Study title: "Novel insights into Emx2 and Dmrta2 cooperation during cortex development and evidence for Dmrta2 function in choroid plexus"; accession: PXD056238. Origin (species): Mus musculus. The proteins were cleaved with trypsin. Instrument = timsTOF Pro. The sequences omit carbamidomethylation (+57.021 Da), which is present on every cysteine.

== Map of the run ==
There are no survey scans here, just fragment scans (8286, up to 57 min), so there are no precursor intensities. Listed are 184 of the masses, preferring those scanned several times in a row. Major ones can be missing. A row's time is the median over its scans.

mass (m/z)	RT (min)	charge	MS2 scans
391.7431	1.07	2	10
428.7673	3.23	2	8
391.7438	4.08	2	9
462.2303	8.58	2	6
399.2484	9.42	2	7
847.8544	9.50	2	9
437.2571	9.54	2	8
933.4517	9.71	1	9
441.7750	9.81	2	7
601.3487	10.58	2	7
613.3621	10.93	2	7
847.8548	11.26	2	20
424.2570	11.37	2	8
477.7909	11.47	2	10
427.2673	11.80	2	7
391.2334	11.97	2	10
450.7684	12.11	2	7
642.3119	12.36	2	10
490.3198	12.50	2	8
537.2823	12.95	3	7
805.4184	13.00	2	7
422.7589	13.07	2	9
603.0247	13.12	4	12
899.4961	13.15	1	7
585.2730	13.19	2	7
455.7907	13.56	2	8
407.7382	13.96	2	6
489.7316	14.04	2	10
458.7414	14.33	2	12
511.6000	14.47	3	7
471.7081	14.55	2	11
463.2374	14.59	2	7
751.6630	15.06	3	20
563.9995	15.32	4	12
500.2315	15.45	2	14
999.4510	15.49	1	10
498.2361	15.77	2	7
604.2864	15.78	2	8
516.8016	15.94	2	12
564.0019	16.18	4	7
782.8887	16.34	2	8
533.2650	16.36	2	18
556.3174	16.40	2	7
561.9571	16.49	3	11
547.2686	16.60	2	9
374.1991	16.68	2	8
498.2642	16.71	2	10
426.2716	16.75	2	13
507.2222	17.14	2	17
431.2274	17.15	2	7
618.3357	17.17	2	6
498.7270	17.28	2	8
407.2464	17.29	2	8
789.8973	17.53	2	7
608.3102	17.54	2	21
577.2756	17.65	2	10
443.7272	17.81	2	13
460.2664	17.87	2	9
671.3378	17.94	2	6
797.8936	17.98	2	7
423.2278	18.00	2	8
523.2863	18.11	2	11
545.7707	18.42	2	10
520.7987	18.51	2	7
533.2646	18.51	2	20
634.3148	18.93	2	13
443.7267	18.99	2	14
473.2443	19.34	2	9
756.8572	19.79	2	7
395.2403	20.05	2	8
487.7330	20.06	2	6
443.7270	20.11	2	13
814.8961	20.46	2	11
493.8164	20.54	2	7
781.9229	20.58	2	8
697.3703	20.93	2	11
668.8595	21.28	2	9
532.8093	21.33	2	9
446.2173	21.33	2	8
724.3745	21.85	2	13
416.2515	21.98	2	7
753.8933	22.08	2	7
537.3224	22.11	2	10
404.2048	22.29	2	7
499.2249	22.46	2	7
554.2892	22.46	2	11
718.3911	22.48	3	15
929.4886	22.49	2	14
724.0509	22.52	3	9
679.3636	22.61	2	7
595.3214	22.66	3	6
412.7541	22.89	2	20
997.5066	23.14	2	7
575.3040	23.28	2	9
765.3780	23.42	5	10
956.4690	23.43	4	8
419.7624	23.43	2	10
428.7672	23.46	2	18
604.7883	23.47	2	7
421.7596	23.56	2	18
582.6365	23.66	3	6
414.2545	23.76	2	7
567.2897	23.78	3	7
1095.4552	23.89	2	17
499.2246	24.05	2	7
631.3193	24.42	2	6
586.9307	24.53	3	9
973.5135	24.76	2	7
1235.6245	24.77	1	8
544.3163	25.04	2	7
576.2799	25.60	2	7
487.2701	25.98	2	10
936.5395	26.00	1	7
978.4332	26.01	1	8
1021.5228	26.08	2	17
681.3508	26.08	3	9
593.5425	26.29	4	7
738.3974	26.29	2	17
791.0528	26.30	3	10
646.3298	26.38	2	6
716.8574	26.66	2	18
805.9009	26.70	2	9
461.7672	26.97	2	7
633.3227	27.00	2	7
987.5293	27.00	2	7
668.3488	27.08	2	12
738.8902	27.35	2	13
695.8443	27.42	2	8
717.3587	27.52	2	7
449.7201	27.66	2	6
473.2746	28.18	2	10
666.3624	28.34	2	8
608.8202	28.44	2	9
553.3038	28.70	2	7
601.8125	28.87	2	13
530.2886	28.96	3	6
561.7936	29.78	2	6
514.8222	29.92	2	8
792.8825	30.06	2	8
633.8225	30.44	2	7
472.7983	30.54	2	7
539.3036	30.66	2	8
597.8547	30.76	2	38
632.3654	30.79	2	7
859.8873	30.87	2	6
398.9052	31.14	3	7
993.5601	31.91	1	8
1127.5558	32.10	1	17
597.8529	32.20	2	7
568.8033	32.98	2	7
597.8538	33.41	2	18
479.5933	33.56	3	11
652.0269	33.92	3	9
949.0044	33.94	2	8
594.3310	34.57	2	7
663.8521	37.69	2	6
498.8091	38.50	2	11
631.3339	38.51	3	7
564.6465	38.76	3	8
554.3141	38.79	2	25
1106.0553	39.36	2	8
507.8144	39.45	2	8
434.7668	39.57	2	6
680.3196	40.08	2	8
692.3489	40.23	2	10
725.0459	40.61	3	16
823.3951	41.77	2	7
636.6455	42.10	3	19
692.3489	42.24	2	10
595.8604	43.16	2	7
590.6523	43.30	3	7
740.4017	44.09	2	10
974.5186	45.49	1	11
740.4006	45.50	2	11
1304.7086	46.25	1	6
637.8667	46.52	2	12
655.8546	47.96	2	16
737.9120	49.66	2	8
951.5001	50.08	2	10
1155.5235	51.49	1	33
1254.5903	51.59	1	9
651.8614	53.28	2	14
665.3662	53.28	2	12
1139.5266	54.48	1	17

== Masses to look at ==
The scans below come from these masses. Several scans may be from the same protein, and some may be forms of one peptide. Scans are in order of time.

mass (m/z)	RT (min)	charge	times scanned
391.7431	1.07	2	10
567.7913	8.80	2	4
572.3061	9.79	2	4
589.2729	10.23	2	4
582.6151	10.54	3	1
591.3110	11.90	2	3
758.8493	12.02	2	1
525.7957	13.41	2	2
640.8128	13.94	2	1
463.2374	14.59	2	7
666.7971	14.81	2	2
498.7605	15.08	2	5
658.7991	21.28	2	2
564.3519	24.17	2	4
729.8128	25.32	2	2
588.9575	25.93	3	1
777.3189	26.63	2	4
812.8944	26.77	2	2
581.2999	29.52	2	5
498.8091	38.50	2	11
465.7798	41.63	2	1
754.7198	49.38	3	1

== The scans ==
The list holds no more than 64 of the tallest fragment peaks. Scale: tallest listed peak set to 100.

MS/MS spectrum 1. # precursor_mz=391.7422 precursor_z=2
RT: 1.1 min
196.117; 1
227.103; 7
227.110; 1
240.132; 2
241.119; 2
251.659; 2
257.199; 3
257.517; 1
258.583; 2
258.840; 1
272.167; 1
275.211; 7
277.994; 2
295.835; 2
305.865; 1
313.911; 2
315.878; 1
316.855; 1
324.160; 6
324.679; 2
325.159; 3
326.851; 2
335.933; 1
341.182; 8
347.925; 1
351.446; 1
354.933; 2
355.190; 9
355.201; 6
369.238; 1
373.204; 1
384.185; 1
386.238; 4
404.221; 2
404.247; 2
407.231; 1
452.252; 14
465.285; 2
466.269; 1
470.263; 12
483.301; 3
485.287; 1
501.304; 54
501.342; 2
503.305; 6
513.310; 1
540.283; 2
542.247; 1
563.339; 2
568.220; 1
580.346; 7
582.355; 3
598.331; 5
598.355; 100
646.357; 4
Assigned peaks: 598.36 -> y5, 501.30 -> y4, 452.25 -> int(PPEK), 275.21 -> y2, 580.35 -> y5-H2O, 227.10 -> int(PE), 386.24 -> y3-H2O, 483.30 -> y4-H2O, 257.20 -> y2-H2O, 404.25 -> y3
Match: ALPPEKK
Probability: 0.95

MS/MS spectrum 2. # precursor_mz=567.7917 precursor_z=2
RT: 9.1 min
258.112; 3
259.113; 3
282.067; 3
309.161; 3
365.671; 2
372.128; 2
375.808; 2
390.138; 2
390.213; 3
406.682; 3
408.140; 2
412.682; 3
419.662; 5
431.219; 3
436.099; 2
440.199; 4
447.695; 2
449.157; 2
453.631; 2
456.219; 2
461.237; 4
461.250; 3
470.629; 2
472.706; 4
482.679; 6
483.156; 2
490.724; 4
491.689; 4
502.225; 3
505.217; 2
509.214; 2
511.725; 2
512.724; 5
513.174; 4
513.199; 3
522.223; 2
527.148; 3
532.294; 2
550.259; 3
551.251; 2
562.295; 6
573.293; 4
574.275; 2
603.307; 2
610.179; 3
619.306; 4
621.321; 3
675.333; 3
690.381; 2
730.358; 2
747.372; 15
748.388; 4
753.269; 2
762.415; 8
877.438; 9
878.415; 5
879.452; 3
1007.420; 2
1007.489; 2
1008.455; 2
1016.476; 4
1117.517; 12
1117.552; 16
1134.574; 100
Assigned peaks: 877.44 -> y8, 762.42 -> y7, 562.30 -> y5, 573.29 -> b5, 461.25 -> y4, 390.21 -> y3
Match: KEDSLTASQR
Probability: 0.90

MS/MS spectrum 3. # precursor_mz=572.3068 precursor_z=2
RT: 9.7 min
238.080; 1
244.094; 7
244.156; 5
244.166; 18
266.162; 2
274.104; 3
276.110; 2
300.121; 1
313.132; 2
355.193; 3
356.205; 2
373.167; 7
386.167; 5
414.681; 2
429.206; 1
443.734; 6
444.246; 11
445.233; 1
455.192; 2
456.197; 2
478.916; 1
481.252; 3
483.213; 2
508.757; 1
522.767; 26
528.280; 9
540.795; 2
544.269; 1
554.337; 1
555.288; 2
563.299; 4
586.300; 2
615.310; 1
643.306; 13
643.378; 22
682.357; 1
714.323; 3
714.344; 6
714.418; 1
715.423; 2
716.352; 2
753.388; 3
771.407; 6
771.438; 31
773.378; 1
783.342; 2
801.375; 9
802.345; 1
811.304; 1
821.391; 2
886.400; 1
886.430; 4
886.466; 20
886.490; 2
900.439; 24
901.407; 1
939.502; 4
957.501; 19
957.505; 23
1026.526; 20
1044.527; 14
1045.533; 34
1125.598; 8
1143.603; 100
Assigned peaks: 1143.60 -> prec, 771.44 -> y8, 522.77 -> y11 2+, 900.44 -> b10, 643.38 -> y6, 1026.53 -> y11-H2O, 886.47 -> y9, 957.50 -> y10, 244.17 -> y2, 1044.53 -> y11, 444.25 -> y4, 373.17 -> b4, 244.09 -> int(ADG), 443.73 -> y9 2+, 771.41 -> b9, 563.30 -> prec-H2O 2+, 939.50 -> y10-H2O, 274.10 -> int(SAD), 355.19 -> y3-H2O, 753.39 -> b9-H2O, 483.21 -> b6-H2O, 682.36 -> b8-H2O, 714.42 -> y7, 554.34 -> y5-H2O
Match: VSADGAAKAEPK
Probability: 0.99

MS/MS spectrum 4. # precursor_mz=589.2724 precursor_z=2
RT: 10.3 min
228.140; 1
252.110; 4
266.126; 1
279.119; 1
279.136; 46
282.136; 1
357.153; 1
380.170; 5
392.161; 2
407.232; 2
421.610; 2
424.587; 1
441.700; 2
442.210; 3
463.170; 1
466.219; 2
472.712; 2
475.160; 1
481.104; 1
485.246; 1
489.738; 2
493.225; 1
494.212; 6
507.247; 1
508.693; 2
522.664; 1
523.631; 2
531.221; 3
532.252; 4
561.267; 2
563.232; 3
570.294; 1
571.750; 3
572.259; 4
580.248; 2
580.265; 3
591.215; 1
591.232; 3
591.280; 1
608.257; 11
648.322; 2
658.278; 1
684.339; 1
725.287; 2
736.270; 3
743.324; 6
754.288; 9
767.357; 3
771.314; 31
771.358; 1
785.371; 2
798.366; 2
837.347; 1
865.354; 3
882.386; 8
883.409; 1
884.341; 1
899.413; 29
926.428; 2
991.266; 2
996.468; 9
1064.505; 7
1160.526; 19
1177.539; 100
Assigned peaks: 1177.54 -> prec, 279.14 -> y2, 771.31 -> b7, 899.41 -> b8, 608.26 -> b6, 996.47 -> b9, 754.29 -> b7-NH3, 882.39 -> b8-NH3, 743.32 -> a7, 494.21 -> b5, 380.17 -> b4, 252.11 -> b3, 532.25 -> y8 2+, 591.23 -> b6-NH3, 580.27 -> prec-H2O 2+, 407.23 -> y3, 392.16 -> int(NNY), 926.43 -> y7, 466.22 -> a5, 489.74 -> b9-H2O 2+, 441.70 -> b8-NH3 2+, 266.13 -> int(HQ), 357.15 -> int(QNN), 570.29 -> y4, 684.34 -> y5
Match: GGHQNNYKPY
Probability: 0.99

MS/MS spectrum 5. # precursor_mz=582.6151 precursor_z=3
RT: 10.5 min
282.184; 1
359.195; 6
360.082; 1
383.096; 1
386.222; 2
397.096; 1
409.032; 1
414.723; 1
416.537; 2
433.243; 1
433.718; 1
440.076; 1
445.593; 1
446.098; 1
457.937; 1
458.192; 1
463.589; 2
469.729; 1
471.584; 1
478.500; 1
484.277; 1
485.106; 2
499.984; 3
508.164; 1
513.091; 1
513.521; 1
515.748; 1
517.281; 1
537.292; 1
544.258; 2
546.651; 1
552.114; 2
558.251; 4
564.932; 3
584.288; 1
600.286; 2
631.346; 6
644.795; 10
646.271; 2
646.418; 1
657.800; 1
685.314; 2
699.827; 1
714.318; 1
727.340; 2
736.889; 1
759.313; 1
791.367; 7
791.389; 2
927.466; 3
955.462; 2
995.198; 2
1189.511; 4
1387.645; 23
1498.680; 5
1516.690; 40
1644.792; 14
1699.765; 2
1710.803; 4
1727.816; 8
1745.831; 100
Assigned peaks: 1745.83 -> prec, 1516.69 -> y14, 1387.65 -> y13, 1644.79 -> y15, 644.80 -> y12 2+, 791.37 -> y8, 631.35 -> y7, 359.20 -> b3, 1498.68 -> y14-H2O, 558.25 -> b9 2+, 1189.51 -> y11, 955.46 -> b8, 727.34 -> b13-H2O 2+, 685.31 -> y13-H2O 2+, 433.24 -> y5, 469.73 -> b8-NH3 2+
Match: TKEVVCTHCPTGTAGK
Probability: 0.99

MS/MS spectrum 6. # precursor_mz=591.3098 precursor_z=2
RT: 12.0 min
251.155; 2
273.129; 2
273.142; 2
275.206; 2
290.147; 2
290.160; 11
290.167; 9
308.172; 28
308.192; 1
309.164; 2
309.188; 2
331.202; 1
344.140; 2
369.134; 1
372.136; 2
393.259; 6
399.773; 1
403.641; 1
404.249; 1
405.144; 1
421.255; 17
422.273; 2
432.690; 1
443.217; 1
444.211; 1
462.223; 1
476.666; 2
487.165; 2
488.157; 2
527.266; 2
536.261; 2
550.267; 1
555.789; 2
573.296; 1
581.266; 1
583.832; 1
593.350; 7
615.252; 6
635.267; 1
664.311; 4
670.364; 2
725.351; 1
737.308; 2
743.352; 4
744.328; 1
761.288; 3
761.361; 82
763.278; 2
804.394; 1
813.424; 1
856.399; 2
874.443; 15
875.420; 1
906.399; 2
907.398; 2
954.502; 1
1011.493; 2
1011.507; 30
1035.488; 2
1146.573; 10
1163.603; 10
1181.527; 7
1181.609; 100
Assigned peaks: 1181.61 -> prec, 761.36 -> b7, 421.26 -> y3, 664.31 -> b6, 743.35 -> b7-H2O
Match: FCLTAAPFVR
Probability: 0.25

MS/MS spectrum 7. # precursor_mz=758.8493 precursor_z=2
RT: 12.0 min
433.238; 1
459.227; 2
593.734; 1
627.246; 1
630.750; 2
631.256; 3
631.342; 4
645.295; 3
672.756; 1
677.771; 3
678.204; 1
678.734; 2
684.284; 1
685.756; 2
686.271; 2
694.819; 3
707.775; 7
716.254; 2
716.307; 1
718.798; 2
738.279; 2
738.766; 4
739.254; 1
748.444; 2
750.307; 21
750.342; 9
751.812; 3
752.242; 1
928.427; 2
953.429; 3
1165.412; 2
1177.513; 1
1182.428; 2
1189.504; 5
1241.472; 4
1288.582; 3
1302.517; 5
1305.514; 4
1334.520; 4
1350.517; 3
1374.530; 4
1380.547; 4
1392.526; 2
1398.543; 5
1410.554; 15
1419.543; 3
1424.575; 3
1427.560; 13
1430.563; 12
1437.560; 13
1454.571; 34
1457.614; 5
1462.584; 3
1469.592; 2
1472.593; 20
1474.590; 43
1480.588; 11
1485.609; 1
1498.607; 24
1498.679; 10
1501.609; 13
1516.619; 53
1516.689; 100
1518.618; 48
Against scan 5, the neutral mass is about 229.14 Da lighter. The peaks in common include that scan's y5, y7 and y11.
Assigned peaks: 1516.69 -> prec, 750.34 -> prec-NH3 2+, 1189.50 -> y11, 631.34 -> y7, 1288.58 -> y12, 928.43 -> y9, 433.24 -> y5
Match: EVVCTHCPTGTAGK
Probability: 0.90

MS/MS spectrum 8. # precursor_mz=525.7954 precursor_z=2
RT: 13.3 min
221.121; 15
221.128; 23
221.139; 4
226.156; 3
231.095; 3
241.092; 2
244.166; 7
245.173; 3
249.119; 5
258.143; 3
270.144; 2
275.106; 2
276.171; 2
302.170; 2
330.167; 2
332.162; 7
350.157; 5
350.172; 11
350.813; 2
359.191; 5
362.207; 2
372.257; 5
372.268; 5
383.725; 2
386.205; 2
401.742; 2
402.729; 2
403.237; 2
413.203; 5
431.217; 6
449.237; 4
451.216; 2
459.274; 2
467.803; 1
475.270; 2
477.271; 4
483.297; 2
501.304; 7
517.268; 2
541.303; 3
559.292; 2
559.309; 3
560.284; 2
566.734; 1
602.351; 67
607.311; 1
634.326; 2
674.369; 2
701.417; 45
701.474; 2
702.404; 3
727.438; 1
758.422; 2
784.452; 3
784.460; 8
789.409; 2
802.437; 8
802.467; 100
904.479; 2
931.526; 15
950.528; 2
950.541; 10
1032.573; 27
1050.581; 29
Assigned peaks: 802.47 -> y7, 701.42 -> y6, 1050.58 -> prec, 221.13 -> a2, 931.53 -> y8-H2O, 350.17 -> b3, 784.46 -> y7-H2O, 501.30 -> y4, 332.16 -> b3-H2O, 244.17 -> y2, 249.12 -> b2, 449.24 -> int(FTTV), 789.41 -> b7-H2O, 302.17 -> int(TTV), 451.22 -> b4, 483.30 -> y4-H2O, 401.74 -> y7 2+, 904.48 -> b8, 475.27 -> y8 2+
Match: TFTTVRTPK
Probability: 0.90

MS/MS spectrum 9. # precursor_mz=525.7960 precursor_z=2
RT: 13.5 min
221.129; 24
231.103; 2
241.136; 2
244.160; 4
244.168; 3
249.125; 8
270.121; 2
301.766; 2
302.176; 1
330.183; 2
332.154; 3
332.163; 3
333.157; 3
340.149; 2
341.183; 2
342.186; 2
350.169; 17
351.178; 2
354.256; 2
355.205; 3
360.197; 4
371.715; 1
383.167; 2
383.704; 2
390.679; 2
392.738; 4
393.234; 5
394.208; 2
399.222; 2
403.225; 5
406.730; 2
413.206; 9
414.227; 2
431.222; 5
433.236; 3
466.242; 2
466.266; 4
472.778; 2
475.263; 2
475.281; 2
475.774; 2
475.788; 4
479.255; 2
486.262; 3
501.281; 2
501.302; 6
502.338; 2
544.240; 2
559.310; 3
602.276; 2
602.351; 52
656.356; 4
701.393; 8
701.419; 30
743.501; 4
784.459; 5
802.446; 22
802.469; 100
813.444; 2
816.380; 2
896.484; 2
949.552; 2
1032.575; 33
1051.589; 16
Same precursor as scan 8 and at about the same time. Recurring here: that scan's b2, b3, y2, y6, y7 and y8 2+.
Assigned peaks: 802.47 -> y7, 701.42 -> y6, 221.13 -> a2, 350.17 -> b3, 249.13 -> b2, 784.46 -> y7-H2O, 393.23 -> y7-NH3 2+, 392.74 -> y7-H2O 2+, 466.27 -> y8-H2O 2+, 244.17 -> y2, 332.16 -> b3-H2O, 949.55 -> y8, 475.28 -> y8 2+
Match: TFTTVRTPK
Probability: 0.55

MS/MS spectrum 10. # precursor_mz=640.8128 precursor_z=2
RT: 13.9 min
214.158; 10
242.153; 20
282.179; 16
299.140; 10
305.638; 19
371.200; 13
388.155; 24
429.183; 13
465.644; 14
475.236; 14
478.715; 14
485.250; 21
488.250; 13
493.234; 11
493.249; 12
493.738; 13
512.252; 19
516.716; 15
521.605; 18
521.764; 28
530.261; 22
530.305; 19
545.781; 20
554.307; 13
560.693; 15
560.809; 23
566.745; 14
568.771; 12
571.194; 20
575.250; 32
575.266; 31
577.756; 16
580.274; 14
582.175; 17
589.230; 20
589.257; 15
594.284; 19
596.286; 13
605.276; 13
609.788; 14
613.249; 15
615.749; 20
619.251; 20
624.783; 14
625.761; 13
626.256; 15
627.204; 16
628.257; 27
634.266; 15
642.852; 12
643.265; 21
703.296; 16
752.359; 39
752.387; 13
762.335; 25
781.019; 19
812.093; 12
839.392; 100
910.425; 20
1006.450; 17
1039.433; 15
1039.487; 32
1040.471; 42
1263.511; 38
Assigned peaks: 839.39 -> y8, 752.36 -> y7, 1039.49 -> y10, 575.27 -> y11-H2O 2+, 242.15 -> b2, 910.43 -> y9, 594.28 -> y5, 475.24 -> y4-H2O, 371.20 -> b3, 493.25 -> y4, 214.16 -> a2
Match: LQEASSATSQMK
Probability: 0.99

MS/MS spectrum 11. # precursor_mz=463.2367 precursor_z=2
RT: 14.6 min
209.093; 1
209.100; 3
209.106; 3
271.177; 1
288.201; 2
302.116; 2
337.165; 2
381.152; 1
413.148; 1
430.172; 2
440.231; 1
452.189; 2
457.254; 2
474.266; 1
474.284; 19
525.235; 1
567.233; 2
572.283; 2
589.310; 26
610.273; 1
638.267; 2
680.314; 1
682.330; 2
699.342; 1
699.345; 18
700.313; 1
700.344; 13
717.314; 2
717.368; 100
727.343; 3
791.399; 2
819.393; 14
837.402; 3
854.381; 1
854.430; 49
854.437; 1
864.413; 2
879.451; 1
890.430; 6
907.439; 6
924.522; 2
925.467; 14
Assigned peaks: nothing assigned
Match: no reliable match

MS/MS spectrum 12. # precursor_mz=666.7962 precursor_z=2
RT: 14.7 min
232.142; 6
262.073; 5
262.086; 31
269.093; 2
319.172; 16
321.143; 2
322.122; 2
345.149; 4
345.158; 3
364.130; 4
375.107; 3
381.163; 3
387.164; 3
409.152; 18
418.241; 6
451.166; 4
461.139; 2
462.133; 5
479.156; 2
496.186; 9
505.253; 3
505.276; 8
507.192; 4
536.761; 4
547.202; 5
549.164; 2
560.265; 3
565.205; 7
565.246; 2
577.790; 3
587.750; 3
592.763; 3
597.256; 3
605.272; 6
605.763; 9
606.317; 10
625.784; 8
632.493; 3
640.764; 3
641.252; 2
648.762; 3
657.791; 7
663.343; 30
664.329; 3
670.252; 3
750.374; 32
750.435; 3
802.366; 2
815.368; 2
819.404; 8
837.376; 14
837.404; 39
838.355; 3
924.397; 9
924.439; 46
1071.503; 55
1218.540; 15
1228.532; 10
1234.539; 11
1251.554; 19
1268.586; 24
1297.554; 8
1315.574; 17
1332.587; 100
Assigned peaks: 1332.59 -> prec, 1071.50 -> y11, 924.44 -> y10, 837.40 -> y9, 750.37 -> y8, 262.09 -> b2, 663.34 -> y7, 409.15 -> b3, 319.17 -> y3, 1218.54 -> y12, 606.32 -> y6, 496.19 -> b4, 505.28 -> y5, 819.40 -> y9-H2O, 657.79 -> prec-H2O 2+, 565.21 -> b5-H2O, 232.14 -> y2, 418.24 -> y4, 381.16 -> a3, 670.25 -> b6, 345.16 -> b3-CH4SO, 479.16 -> b4-NH3
Match: NM(ox)FSSSGTSVSGR
Probability: 0.99

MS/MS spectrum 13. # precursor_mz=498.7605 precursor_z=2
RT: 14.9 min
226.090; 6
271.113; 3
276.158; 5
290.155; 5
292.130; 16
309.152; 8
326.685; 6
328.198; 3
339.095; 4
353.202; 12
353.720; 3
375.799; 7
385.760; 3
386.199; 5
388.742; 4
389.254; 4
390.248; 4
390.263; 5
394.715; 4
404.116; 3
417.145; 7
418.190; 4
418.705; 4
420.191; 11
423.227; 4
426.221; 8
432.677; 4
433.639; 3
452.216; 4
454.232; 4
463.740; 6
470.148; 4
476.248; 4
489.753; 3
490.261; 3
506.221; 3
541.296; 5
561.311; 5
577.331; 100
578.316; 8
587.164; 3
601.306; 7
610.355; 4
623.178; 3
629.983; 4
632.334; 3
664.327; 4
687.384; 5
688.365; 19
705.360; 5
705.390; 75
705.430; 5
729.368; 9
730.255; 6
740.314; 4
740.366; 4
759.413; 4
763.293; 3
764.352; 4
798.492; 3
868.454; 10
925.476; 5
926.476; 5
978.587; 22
Assigned peaks: 577.33 -> y5, 705.39 -> y6, 688.37 -> y6-NH3, 292.13 -> b3, 353.20 -> y6 2+, 420.19 -> b4, 868.45 -> y7, 426.22 -> y7-NH3 2+, 687.38 -> y6-H2O, 926.48 -> y8 isotope, 925.48 -> y8, 454.23 -> y8-H2O 2+, 389.25 -> y3, 489.75 -> prec-H2O 2+
Match: AGYQSTLTR
Probability: 0.99

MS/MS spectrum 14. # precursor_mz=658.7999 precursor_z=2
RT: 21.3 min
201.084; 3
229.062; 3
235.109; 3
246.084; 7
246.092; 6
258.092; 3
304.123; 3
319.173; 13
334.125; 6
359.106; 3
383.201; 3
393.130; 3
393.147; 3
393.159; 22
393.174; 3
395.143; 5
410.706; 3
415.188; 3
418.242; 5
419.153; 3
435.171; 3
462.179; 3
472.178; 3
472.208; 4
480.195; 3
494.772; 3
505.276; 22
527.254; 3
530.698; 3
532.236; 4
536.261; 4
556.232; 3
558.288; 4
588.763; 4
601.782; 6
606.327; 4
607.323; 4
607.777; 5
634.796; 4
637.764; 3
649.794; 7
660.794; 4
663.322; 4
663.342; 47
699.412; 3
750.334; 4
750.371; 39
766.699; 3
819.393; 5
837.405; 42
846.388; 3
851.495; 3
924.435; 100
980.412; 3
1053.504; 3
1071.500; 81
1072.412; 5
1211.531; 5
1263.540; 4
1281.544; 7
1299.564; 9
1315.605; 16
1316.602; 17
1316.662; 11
Compared with scan 12, the neutral mass is about 15.99 Da lighter. Shared peaks include scan 12's y4, y5, y6, y7, y8, y9, y10 and y11. Shifted by that mass: scan 12's b2 to 246.09, b3 to 393.16, b4 to 480.20.
Assigned peaks: 924.44 -> y10, 1071.50 -> y11, 663.34 -> y7, 837.41 -> y9, 750.37 -> y8, 505.28 -> y5, 393.16 -> b3, 1316.60 -> prec, 319.17 -> y3, 649.79 -> prec-H2O 2+, 246.09 -> b2, 601.78 -> y12 2+, 418.24 -> y4, 819.39 -> y9-H2O, 536.26 -> y11 2+, 606.33 -> y6, 1053.50 -> y11-H2O, 480.20 -> b4, 980.41 -> b10-H2O, 235.11 -> int(FS), 462.18 -> b4-H2O, 229.06 -> b2-NH3, 527.25 -> y11-H2O 2+
Match: NMFSSSGTSVSGR
Probability: 0.99

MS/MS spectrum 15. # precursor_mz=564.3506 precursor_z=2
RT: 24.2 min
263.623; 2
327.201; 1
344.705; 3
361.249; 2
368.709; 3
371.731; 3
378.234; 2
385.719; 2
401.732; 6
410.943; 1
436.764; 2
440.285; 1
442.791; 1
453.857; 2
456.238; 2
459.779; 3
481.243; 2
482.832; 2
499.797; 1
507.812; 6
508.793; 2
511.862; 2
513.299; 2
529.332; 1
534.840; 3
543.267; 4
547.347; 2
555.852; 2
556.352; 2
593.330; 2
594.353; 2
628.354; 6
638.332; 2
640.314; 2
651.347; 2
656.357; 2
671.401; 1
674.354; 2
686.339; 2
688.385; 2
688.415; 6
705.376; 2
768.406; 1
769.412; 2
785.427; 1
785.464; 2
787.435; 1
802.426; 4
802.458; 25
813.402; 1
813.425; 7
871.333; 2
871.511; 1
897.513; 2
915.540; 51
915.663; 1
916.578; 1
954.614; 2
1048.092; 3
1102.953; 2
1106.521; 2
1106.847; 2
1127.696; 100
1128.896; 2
Assigned peaks: 1127.70 -> prec, 915.54 -> y7, 802.46 -> y6, 401.73 -> y6 2+, 507.81 -> y8 2+, 688.42 -> y5, 785.43 -> y6-NH3, 440.29 -> b4
Match: IVLNRKEQK
Probability: 0.50

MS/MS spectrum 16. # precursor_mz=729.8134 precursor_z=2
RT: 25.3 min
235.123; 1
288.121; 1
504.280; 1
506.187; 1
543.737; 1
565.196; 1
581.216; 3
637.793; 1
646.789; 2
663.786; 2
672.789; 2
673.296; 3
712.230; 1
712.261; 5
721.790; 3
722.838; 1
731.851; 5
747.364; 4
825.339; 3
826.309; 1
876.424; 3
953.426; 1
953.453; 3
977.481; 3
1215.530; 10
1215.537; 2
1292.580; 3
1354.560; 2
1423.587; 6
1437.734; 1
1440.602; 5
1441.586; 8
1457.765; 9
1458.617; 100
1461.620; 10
Assigned peaks: 1458.62 -> prec, 1215.53 -> y9, 712.26 -> y5, 747.36 -> b6, 825.34 -> y6, 581.22 -> y4, 673.30 -> y10 2+ isotope, 663.79 -> y10-H2O 2+, 672.79 -> y10 2+, 953.43 -> y7, 506.19 -> b4
Match: NEFDKLMCNCK
Probability: 0.90

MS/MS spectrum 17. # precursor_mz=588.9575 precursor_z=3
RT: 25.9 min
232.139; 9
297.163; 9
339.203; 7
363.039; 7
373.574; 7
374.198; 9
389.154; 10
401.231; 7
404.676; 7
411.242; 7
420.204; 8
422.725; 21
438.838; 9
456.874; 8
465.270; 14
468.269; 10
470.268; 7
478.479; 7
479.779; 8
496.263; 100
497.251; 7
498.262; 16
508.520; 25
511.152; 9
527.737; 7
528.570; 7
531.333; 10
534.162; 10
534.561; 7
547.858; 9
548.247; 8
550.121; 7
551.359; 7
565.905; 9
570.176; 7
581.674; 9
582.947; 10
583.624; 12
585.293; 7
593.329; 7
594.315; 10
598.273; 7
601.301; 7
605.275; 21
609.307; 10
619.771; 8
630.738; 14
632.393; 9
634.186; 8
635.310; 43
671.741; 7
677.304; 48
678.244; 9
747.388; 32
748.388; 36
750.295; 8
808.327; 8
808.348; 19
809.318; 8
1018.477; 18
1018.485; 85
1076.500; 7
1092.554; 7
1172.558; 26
Assigned peaks: 496.26 -> b6, 677.30 -> y6, 635.31 -> y12 2+, 747.39 -> b9, 1172.56 -> y11, 422.73 -> b10 2+, 808.35 -> y7, 1018.48 -> y9, 468.27 -> a6, 582.95 -> prec-H2O 3+, 609.31 -> b13 2+, 374.20 -> b9 2+, 297.16 -> b7 2+, 232.14 -> y2, 420.20 -> y4, 404.68 -> y7 2+, 470.27 -> b11-H2O 2+
Match: R(me)GGPGGPPGPLMEQMGGR
Probability: 0.80

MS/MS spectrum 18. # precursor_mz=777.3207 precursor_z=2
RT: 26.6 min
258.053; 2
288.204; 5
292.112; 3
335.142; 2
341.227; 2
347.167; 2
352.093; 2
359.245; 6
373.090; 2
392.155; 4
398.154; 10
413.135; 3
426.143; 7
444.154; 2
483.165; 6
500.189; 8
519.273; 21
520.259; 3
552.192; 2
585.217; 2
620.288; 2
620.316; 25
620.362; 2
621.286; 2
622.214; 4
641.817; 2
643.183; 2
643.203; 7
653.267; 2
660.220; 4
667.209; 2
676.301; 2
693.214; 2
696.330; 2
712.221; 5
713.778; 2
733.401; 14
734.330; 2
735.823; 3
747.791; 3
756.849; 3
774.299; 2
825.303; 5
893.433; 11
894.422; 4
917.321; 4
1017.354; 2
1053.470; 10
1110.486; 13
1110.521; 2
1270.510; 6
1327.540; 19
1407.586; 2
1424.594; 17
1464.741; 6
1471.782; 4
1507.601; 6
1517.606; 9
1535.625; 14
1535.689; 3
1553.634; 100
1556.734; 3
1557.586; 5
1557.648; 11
Assigned peaks: 1553.63 -> prec, 620.32 -> y5, 519.27 -> y4, 1327.54 -> y11, 1424.59 -> y12, 733.40 -> y6, 1110.49 -> y9, 893.43 -> y7, 1053.47 -> y8, 643.20 -> b6-H2O, 426.14 -> b4-H2O, 1270.51 -> y10, 359.25 -> y3, 483.17 -> b5-H2O, 288.20 -> y2, 444.15 -> b4, 1407.59 -> y12-NH3, 341.23 -> y3-H2O, 1017.35 -> b9-H2O
Match: EPGCGCCLTCALR
Probability: 0.99

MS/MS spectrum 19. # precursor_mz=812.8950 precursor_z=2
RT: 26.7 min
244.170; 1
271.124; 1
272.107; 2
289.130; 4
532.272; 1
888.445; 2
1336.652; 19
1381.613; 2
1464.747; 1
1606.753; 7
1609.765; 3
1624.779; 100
Assigned peaks: 1624.78 -> prec, 1336.65 -> y12, 289.13 -> b2, 888.45 -> y8, 272.11 -> b2-NH3, 1381.61 -> b12, 244.17 -> y2, 532.27 -> y5, 1464.75 -> y13, 271.12 -> b2-H2O
Match: CKPGFFNLESSNPK
Probability: 0.90

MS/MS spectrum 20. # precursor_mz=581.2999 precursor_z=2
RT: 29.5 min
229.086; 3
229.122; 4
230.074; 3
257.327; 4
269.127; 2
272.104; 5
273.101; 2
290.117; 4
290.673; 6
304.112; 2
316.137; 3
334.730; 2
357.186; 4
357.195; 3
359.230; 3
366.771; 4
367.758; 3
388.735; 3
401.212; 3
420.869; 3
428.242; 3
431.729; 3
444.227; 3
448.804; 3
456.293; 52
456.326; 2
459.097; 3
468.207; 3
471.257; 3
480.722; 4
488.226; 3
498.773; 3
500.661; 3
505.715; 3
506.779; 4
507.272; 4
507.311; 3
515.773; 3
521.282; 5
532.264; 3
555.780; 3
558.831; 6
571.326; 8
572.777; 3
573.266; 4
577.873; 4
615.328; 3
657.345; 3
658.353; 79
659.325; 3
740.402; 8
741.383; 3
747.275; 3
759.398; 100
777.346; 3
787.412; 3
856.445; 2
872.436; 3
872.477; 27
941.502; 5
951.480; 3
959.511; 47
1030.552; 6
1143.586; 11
Assigned peaks: 759.40 -> y7, 658.35 -> y6, 456.29 -> y4, 959.51 -> y9, 872.48 -> y8, 571.33 -> y5, 1030.55 -> y10, 941.50 -> y9-H2O, 272.10 -> b3-H2O, 290.12 -> b3, 573.27 -> b6-H2O, 507.27 -> y10-NH3 2+, 506.78 -> y10-H2O 2+, 471.26 -> y9-H2O 2+, 741.38 -> y7-H2O, 515.77 -> y10 2+, 304.11 -> int(TSD)
Match: MASLTSDPLAR
Probability: 0.99

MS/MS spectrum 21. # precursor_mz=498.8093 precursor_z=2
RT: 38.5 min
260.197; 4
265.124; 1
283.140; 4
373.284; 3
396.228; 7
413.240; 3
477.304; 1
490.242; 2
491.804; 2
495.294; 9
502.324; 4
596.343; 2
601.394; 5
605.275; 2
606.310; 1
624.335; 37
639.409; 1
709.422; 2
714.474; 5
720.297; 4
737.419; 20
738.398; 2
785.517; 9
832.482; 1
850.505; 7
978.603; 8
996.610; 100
Assigned peaks: nothing assigned
Match: no peptide assigned

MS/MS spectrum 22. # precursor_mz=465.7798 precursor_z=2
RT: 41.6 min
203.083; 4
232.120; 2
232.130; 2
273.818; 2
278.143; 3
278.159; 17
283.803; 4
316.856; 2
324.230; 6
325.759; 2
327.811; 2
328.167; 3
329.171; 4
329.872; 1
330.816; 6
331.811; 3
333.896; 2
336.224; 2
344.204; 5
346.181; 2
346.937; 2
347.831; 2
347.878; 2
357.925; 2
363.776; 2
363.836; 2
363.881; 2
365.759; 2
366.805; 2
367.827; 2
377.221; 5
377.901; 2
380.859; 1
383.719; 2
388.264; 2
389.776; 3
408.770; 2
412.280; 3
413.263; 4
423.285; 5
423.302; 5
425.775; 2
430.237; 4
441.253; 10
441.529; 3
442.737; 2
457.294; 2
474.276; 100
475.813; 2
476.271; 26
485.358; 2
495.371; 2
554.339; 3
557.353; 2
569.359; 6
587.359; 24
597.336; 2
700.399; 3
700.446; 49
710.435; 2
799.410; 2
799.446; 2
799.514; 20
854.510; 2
Assigned peaks: 474.28 -> y4, 700.45 -> y6, 587.36 -> y5, 799.51 -> y7, 441.25 -> int(LPVM), 324.23 -> int(LLP), 344.20 -> b3, 377.22 -> y3, 554.34 -> b5
Match: MVLLPVMK
Probability: 0.99

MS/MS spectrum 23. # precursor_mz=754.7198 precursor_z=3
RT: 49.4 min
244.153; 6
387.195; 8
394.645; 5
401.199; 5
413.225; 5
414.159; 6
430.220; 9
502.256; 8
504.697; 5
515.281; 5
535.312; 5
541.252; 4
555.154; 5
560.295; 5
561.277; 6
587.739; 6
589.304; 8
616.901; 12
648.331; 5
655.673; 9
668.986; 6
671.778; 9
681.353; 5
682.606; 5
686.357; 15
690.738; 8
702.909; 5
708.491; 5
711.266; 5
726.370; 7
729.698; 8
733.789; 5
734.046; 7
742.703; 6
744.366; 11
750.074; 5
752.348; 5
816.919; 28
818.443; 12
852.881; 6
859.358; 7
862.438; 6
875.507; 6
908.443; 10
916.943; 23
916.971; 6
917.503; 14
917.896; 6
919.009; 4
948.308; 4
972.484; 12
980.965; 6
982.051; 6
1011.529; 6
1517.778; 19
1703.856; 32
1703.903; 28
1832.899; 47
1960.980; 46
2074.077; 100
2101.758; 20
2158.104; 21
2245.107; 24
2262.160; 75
Assigned peaks: 2074.08 -> y17, 2262.16 -> prec, 1832.90 -> y15, 1960.98 -> y16, 1703.90 -> y14, 816.92 -> y13 2+, 2158.10 -> y18-NH3, 818.44 -> y6-H2O, 972.48 -> y16-NH3 2+, 744.37 -> b7, 908.44 -> y15-NH3 2+, 589.30 -> y9 2+, 916.97 -> y15 2+, 541.25 -> b5-H2O
Match: STLQEANDILNNLKDFDRR
Probability: 0.90

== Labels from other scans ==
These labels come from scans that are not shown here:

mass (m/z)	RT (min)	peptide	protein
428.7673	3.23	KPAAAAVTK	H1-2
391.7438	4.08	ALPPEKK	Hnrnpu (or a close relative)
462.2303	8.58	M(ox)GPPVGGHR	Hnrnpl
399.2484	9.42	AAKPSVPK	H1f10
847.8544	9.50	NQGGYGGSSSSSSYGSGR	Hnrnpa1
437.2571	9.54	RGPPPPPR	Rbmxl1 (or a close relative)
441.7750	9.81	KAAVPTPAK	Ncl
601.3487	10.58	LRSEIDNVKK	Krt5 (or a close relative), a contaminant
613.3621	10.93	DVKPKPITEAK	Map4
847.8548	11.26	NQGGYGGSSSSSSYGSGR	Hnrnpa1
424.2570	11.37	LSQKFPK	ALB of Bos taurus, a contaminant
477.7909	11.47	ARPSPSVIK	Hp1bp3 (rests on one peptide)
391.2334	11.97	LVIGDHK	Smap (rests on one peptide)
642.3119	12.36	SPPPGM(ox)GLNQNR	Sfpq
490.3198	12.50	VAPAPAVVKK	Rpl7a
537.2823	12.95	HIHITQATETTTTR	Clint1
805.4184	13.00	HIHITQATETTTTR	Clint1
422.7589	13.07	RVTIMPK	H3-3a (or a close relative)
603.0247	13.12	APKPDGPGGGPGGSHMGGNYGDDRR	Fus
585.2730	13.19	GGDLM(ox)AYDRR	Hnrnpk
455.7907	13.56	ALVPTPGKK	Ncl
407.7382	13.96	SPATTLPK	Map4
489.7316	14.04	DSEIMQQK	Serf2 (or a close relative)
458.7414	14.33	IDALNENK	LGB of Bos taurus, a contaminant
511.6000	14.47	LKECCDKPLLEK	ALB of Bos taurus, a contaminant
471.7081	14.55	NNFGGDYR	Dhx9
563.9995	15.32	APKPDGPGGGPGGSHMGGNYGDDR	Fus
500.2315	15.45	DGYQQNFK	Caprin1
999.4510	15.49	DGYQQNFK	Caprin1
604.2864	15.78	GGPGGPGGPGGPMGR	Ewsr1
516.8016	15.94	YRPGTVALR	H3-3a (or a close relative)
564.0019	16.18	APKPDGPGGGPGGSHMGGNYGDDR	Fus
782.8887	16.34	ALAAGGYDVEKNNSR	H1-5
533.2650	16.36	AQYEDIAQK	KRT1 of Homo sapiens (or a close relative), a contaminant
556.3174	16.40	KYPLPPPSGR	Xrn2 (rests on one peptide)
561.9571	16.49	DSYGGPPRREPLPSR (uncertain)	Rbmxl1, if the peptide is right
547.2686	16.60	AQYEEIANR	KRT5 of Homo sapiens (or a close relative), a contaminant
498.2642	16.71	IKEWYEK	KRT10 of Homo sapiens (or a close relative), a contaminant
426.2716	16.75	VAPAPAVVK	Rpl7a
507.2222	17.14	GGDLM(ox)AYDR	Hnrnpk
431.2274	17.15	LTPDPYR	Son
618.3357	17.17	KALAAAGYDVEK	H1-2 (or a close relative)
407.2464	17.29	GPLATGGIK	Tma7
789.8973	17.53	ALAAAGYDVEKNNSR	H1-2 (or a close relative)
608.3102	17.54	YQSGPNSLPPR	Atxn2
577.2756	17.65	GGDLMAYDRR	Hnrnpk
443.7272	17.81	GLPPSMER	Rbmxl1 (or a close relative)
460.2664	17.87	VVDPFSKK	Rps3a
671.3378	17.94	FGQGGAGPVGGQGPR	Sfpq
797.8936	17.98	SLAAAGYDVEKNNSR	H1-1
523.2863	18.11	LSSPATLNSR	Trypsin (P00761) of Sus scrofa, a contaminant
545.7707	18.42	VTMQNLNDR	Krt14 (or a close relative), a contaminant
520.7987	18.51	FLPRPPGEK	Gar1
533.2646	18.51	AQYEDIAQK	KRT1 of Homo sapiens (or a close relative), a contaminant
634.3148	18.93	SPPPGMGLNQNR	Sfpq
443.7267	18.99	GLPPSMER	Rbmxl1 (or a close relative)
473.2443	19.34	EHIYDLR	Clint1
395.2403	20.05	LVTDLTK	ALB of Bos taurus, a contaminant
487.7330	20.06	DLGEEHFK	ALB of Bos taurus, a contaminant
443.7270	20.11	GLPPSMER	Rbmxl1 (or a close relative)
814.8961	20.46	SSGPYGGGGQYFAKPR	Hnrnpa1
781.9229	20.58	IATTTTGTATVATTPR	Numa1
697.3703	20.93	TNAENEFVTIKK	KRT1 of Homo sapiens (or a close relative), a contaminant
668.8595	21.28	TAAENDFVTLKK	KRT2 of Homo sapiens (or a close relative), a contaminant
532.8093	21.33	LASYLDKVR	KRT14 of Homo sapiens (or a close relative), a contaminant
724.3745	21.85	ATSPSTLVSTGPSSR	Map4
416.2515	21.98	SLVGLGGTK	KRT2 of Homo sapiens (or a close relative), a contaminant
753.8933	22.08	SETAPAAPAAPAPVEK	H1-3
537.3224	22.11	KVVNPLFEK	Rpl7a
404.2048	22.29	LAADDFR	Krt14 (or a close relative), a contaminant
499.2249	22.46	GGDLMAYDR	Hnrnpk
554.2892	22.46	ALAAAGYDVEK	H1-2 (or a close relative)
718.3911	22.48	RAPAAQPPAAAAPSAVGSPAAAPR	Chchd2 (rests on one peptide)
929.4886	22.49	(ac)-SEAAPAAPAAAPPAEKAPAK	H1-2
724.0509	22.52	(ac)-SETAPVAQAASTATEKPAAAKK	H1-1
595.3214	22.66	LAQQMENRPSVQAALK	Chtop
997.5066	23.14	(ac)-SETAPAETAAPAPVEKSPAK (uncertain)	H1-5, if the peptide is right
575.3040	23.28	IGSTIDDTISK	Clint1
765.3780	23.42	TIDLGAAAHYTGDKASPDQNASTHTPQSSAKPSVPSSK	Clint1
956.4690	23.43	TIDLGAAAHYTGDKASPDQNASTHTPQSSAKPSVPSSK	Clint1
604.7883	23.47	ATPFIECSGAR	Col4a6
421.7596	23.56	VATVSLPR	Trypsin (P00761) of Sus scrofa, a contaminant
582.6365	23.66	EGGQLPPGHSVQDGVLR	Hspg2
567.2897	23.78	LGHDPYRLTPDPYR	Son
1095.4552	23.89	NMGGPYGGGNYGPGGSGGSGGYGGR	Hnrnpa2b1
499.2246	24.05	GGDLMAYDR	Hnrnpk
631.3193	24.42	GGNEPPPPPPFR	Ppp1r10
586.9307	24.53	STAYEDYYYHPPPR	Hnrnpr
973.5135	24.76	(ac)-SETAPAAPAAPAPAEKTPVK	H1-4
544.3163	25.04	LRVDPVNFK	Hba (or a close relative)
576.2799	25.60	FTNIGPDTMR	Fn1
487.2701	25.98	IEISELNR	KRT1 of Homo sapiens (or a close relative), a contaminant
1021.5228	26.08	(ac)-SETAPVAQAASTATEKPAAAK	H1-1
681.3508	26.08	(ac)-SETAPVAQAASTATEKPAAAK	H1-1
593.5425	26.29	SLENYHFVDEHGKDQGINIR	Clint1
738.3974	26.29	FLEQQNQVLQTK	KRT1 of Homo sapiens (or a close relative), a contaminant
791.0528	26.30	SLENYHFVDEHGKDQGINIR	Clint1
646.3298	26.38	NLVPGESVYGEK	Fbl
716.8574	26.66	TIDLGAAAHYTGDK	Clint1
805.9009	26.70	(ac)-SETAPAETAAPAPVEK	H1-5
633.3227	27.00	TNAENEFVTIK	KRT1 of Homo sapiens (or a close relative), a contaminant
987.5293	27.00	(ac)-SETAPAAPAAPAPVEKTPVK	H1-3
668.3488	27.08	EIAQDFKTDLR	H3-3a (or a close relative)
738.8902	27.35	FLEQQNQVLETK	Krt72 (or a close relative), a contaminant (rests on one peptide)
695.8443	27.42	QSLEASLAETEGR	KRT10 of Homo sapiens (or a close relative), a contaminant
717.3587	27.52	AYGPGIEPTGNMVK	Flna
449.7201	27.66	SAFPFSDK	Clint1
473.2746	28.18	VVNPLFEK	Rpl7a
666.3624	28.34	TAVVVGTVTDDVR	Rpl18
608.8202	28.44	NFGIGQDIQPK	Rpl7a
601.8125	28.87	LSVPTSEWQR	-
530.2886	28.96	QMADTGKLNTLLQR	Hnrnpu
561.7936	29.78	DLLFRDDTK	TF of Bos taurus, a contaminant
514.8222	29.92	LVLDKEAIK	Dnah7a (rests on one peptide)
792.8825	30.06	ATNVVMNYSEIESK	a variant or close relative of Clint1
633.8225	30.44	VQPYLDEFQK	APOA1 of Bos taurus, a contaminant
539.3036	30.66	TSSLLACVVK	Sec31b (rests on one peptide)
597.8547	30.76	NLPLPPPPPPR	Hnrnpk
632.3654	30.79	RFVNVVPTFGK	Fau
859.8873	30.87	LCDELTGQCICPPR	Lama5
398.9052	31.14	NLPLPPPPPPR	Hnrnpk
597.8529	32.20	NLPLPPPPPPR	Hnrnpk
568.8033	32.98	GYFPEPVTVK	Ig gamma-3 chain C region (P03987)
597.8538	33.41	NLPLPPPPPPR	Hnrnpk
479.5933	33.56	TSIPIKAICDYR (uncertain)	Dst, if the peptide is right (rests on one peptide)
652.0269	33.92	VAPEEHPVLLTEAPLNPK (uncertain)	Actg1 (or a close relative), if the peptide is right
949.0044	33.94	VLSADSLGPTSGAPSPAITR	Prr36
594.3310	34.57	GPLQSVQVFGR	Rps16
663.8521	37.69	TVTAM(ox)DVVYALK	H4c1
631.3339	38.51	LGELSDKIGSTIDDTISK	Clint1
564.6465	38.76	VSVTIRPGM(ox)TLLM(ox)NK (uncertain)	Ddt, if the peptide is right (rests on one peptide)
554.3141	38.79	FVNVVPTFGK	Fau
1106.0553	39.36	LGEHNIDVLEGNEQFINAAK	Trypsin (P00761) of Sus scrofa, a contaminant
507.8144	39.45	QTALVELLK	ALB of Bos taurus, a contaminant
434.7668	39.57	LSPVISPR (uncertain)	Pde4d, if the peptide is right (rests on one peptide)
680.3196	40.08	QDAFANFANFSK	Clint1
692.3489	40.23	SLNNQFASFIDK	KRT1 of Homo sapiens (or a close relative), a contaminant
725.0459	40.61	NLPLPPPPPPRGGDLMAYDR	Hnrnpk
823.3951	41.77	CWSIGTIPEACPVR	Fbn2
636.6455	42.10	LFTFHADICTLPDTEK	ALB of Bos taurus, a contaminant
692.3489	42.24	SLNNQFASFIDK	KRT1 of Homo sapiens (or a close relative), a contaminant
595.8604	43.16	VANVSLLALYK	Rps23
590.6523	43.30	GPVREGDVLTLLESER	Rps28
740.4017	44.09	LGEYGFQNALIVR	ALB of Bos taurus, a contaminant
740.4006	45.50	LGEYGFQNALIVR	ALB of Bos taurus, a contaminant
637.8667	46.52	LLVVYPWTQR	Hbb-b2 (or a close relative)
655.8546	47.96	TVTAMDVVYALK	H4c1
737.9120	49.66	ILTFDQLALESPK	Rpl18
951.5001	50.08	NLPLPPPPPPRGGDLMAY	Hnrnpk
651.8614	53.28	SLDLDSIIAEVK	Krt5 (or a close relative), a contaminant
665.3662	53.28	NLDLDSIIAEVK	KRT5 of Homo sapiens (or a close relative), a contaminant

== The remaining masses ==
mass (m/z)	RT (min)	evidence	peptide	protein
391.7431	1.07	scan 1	ALPPEKK	Hnrnpu (or a close relative)
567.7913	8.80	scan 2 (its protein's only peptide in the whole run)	KEDSLTASQR	Serf1 (rests on one peptide)
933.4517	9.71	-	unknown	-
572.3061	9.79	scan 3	VSADGAAKAEPK	Hmgn1
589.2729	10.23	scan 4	GGHQNNYKPY	Hnrnpab
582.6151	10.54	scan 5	TKEVVCTHCPTGTAGK	Lamc1
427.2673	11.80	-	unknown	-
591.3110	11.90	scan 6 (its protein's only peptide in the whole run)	FCLTAAPFVR (only a guess)	Cfap46, if the peptide is right (rests on one peptide)
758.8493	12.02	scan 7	EVVCTHCPTGTAGK	Lamc1
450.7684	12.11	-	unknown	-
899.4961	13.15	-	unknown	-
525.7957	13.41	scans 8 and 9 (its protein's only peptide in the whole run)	TFTTVRTPK	Clip3 (rests on one peptide)
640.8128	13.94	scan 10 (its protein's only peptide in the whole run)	LQEASSATSQMK	Prrc2b (or a close relative) (rests on one peptide)
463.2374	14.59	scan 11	unknown	-
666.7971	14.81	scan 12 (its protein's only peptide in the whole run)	NM(ox)FSSSGTSVSGR	Nup153 (rests on one peptide)
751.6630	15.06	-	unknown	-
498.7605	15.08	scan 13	AGYQSTLTR	Fbn1
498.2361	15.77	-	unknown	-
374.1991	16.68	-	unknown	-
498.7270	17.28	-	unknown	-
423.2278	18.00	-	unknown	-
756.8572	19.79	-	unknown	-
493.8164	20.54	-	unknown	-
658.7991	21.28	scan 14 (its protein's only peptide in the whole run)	NMFSSSGTSVSGR	Nup153 (rests on one peptide)
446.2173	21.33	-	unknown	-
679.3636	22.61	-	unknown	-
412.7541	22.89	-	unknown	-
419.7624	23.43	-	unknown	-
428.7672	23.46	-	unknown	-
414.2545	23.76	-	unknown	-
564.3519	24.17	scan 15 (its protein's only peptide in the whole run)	IVLNRKEQK (uncertain)	Sgk3, if the peptide is right (rests on one peptide)
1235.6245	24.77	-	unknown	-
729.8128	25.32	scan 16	NEFDKLMCNCK	Lamc1
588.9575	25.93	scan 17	R(me)GGPGGPPGPLMEQMGGR (uncertain)	Ewsr1, if the peptide is right
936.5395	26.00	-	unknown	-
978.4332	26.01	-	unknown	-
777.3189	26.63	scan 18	EPGCGCCLTCALR	Igfbp3
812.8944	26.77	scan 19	CKPGFFNLESSNPK	Lamc1
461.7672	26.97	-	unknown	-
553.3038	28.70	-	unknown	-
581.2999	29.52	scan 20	MASLTSDPLAR	Rere
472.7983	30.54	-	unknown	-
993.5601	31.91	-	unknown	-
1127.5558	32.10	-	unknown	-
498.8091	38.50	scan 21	unknown	-
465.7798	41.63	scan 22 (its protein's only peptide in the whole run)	MVLLPVMK	Strbp (rests on one peptide)
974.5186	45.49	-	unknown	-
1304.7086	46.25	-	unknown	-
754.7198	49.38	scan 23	STLQEANDILNNLKDFDRR	Lamc1
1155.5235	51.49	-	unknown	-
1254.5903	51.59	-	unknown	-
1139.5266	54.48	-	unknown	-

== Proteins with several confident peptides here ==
- Scans 5, 7, 16, 19 and 23: 5 peptides of Laminin subunit gamma-1 (Lamc1, P02468). These scans cover residues 296-306, 475-488, 785-800 and 1356-1374 of its 1607 residues.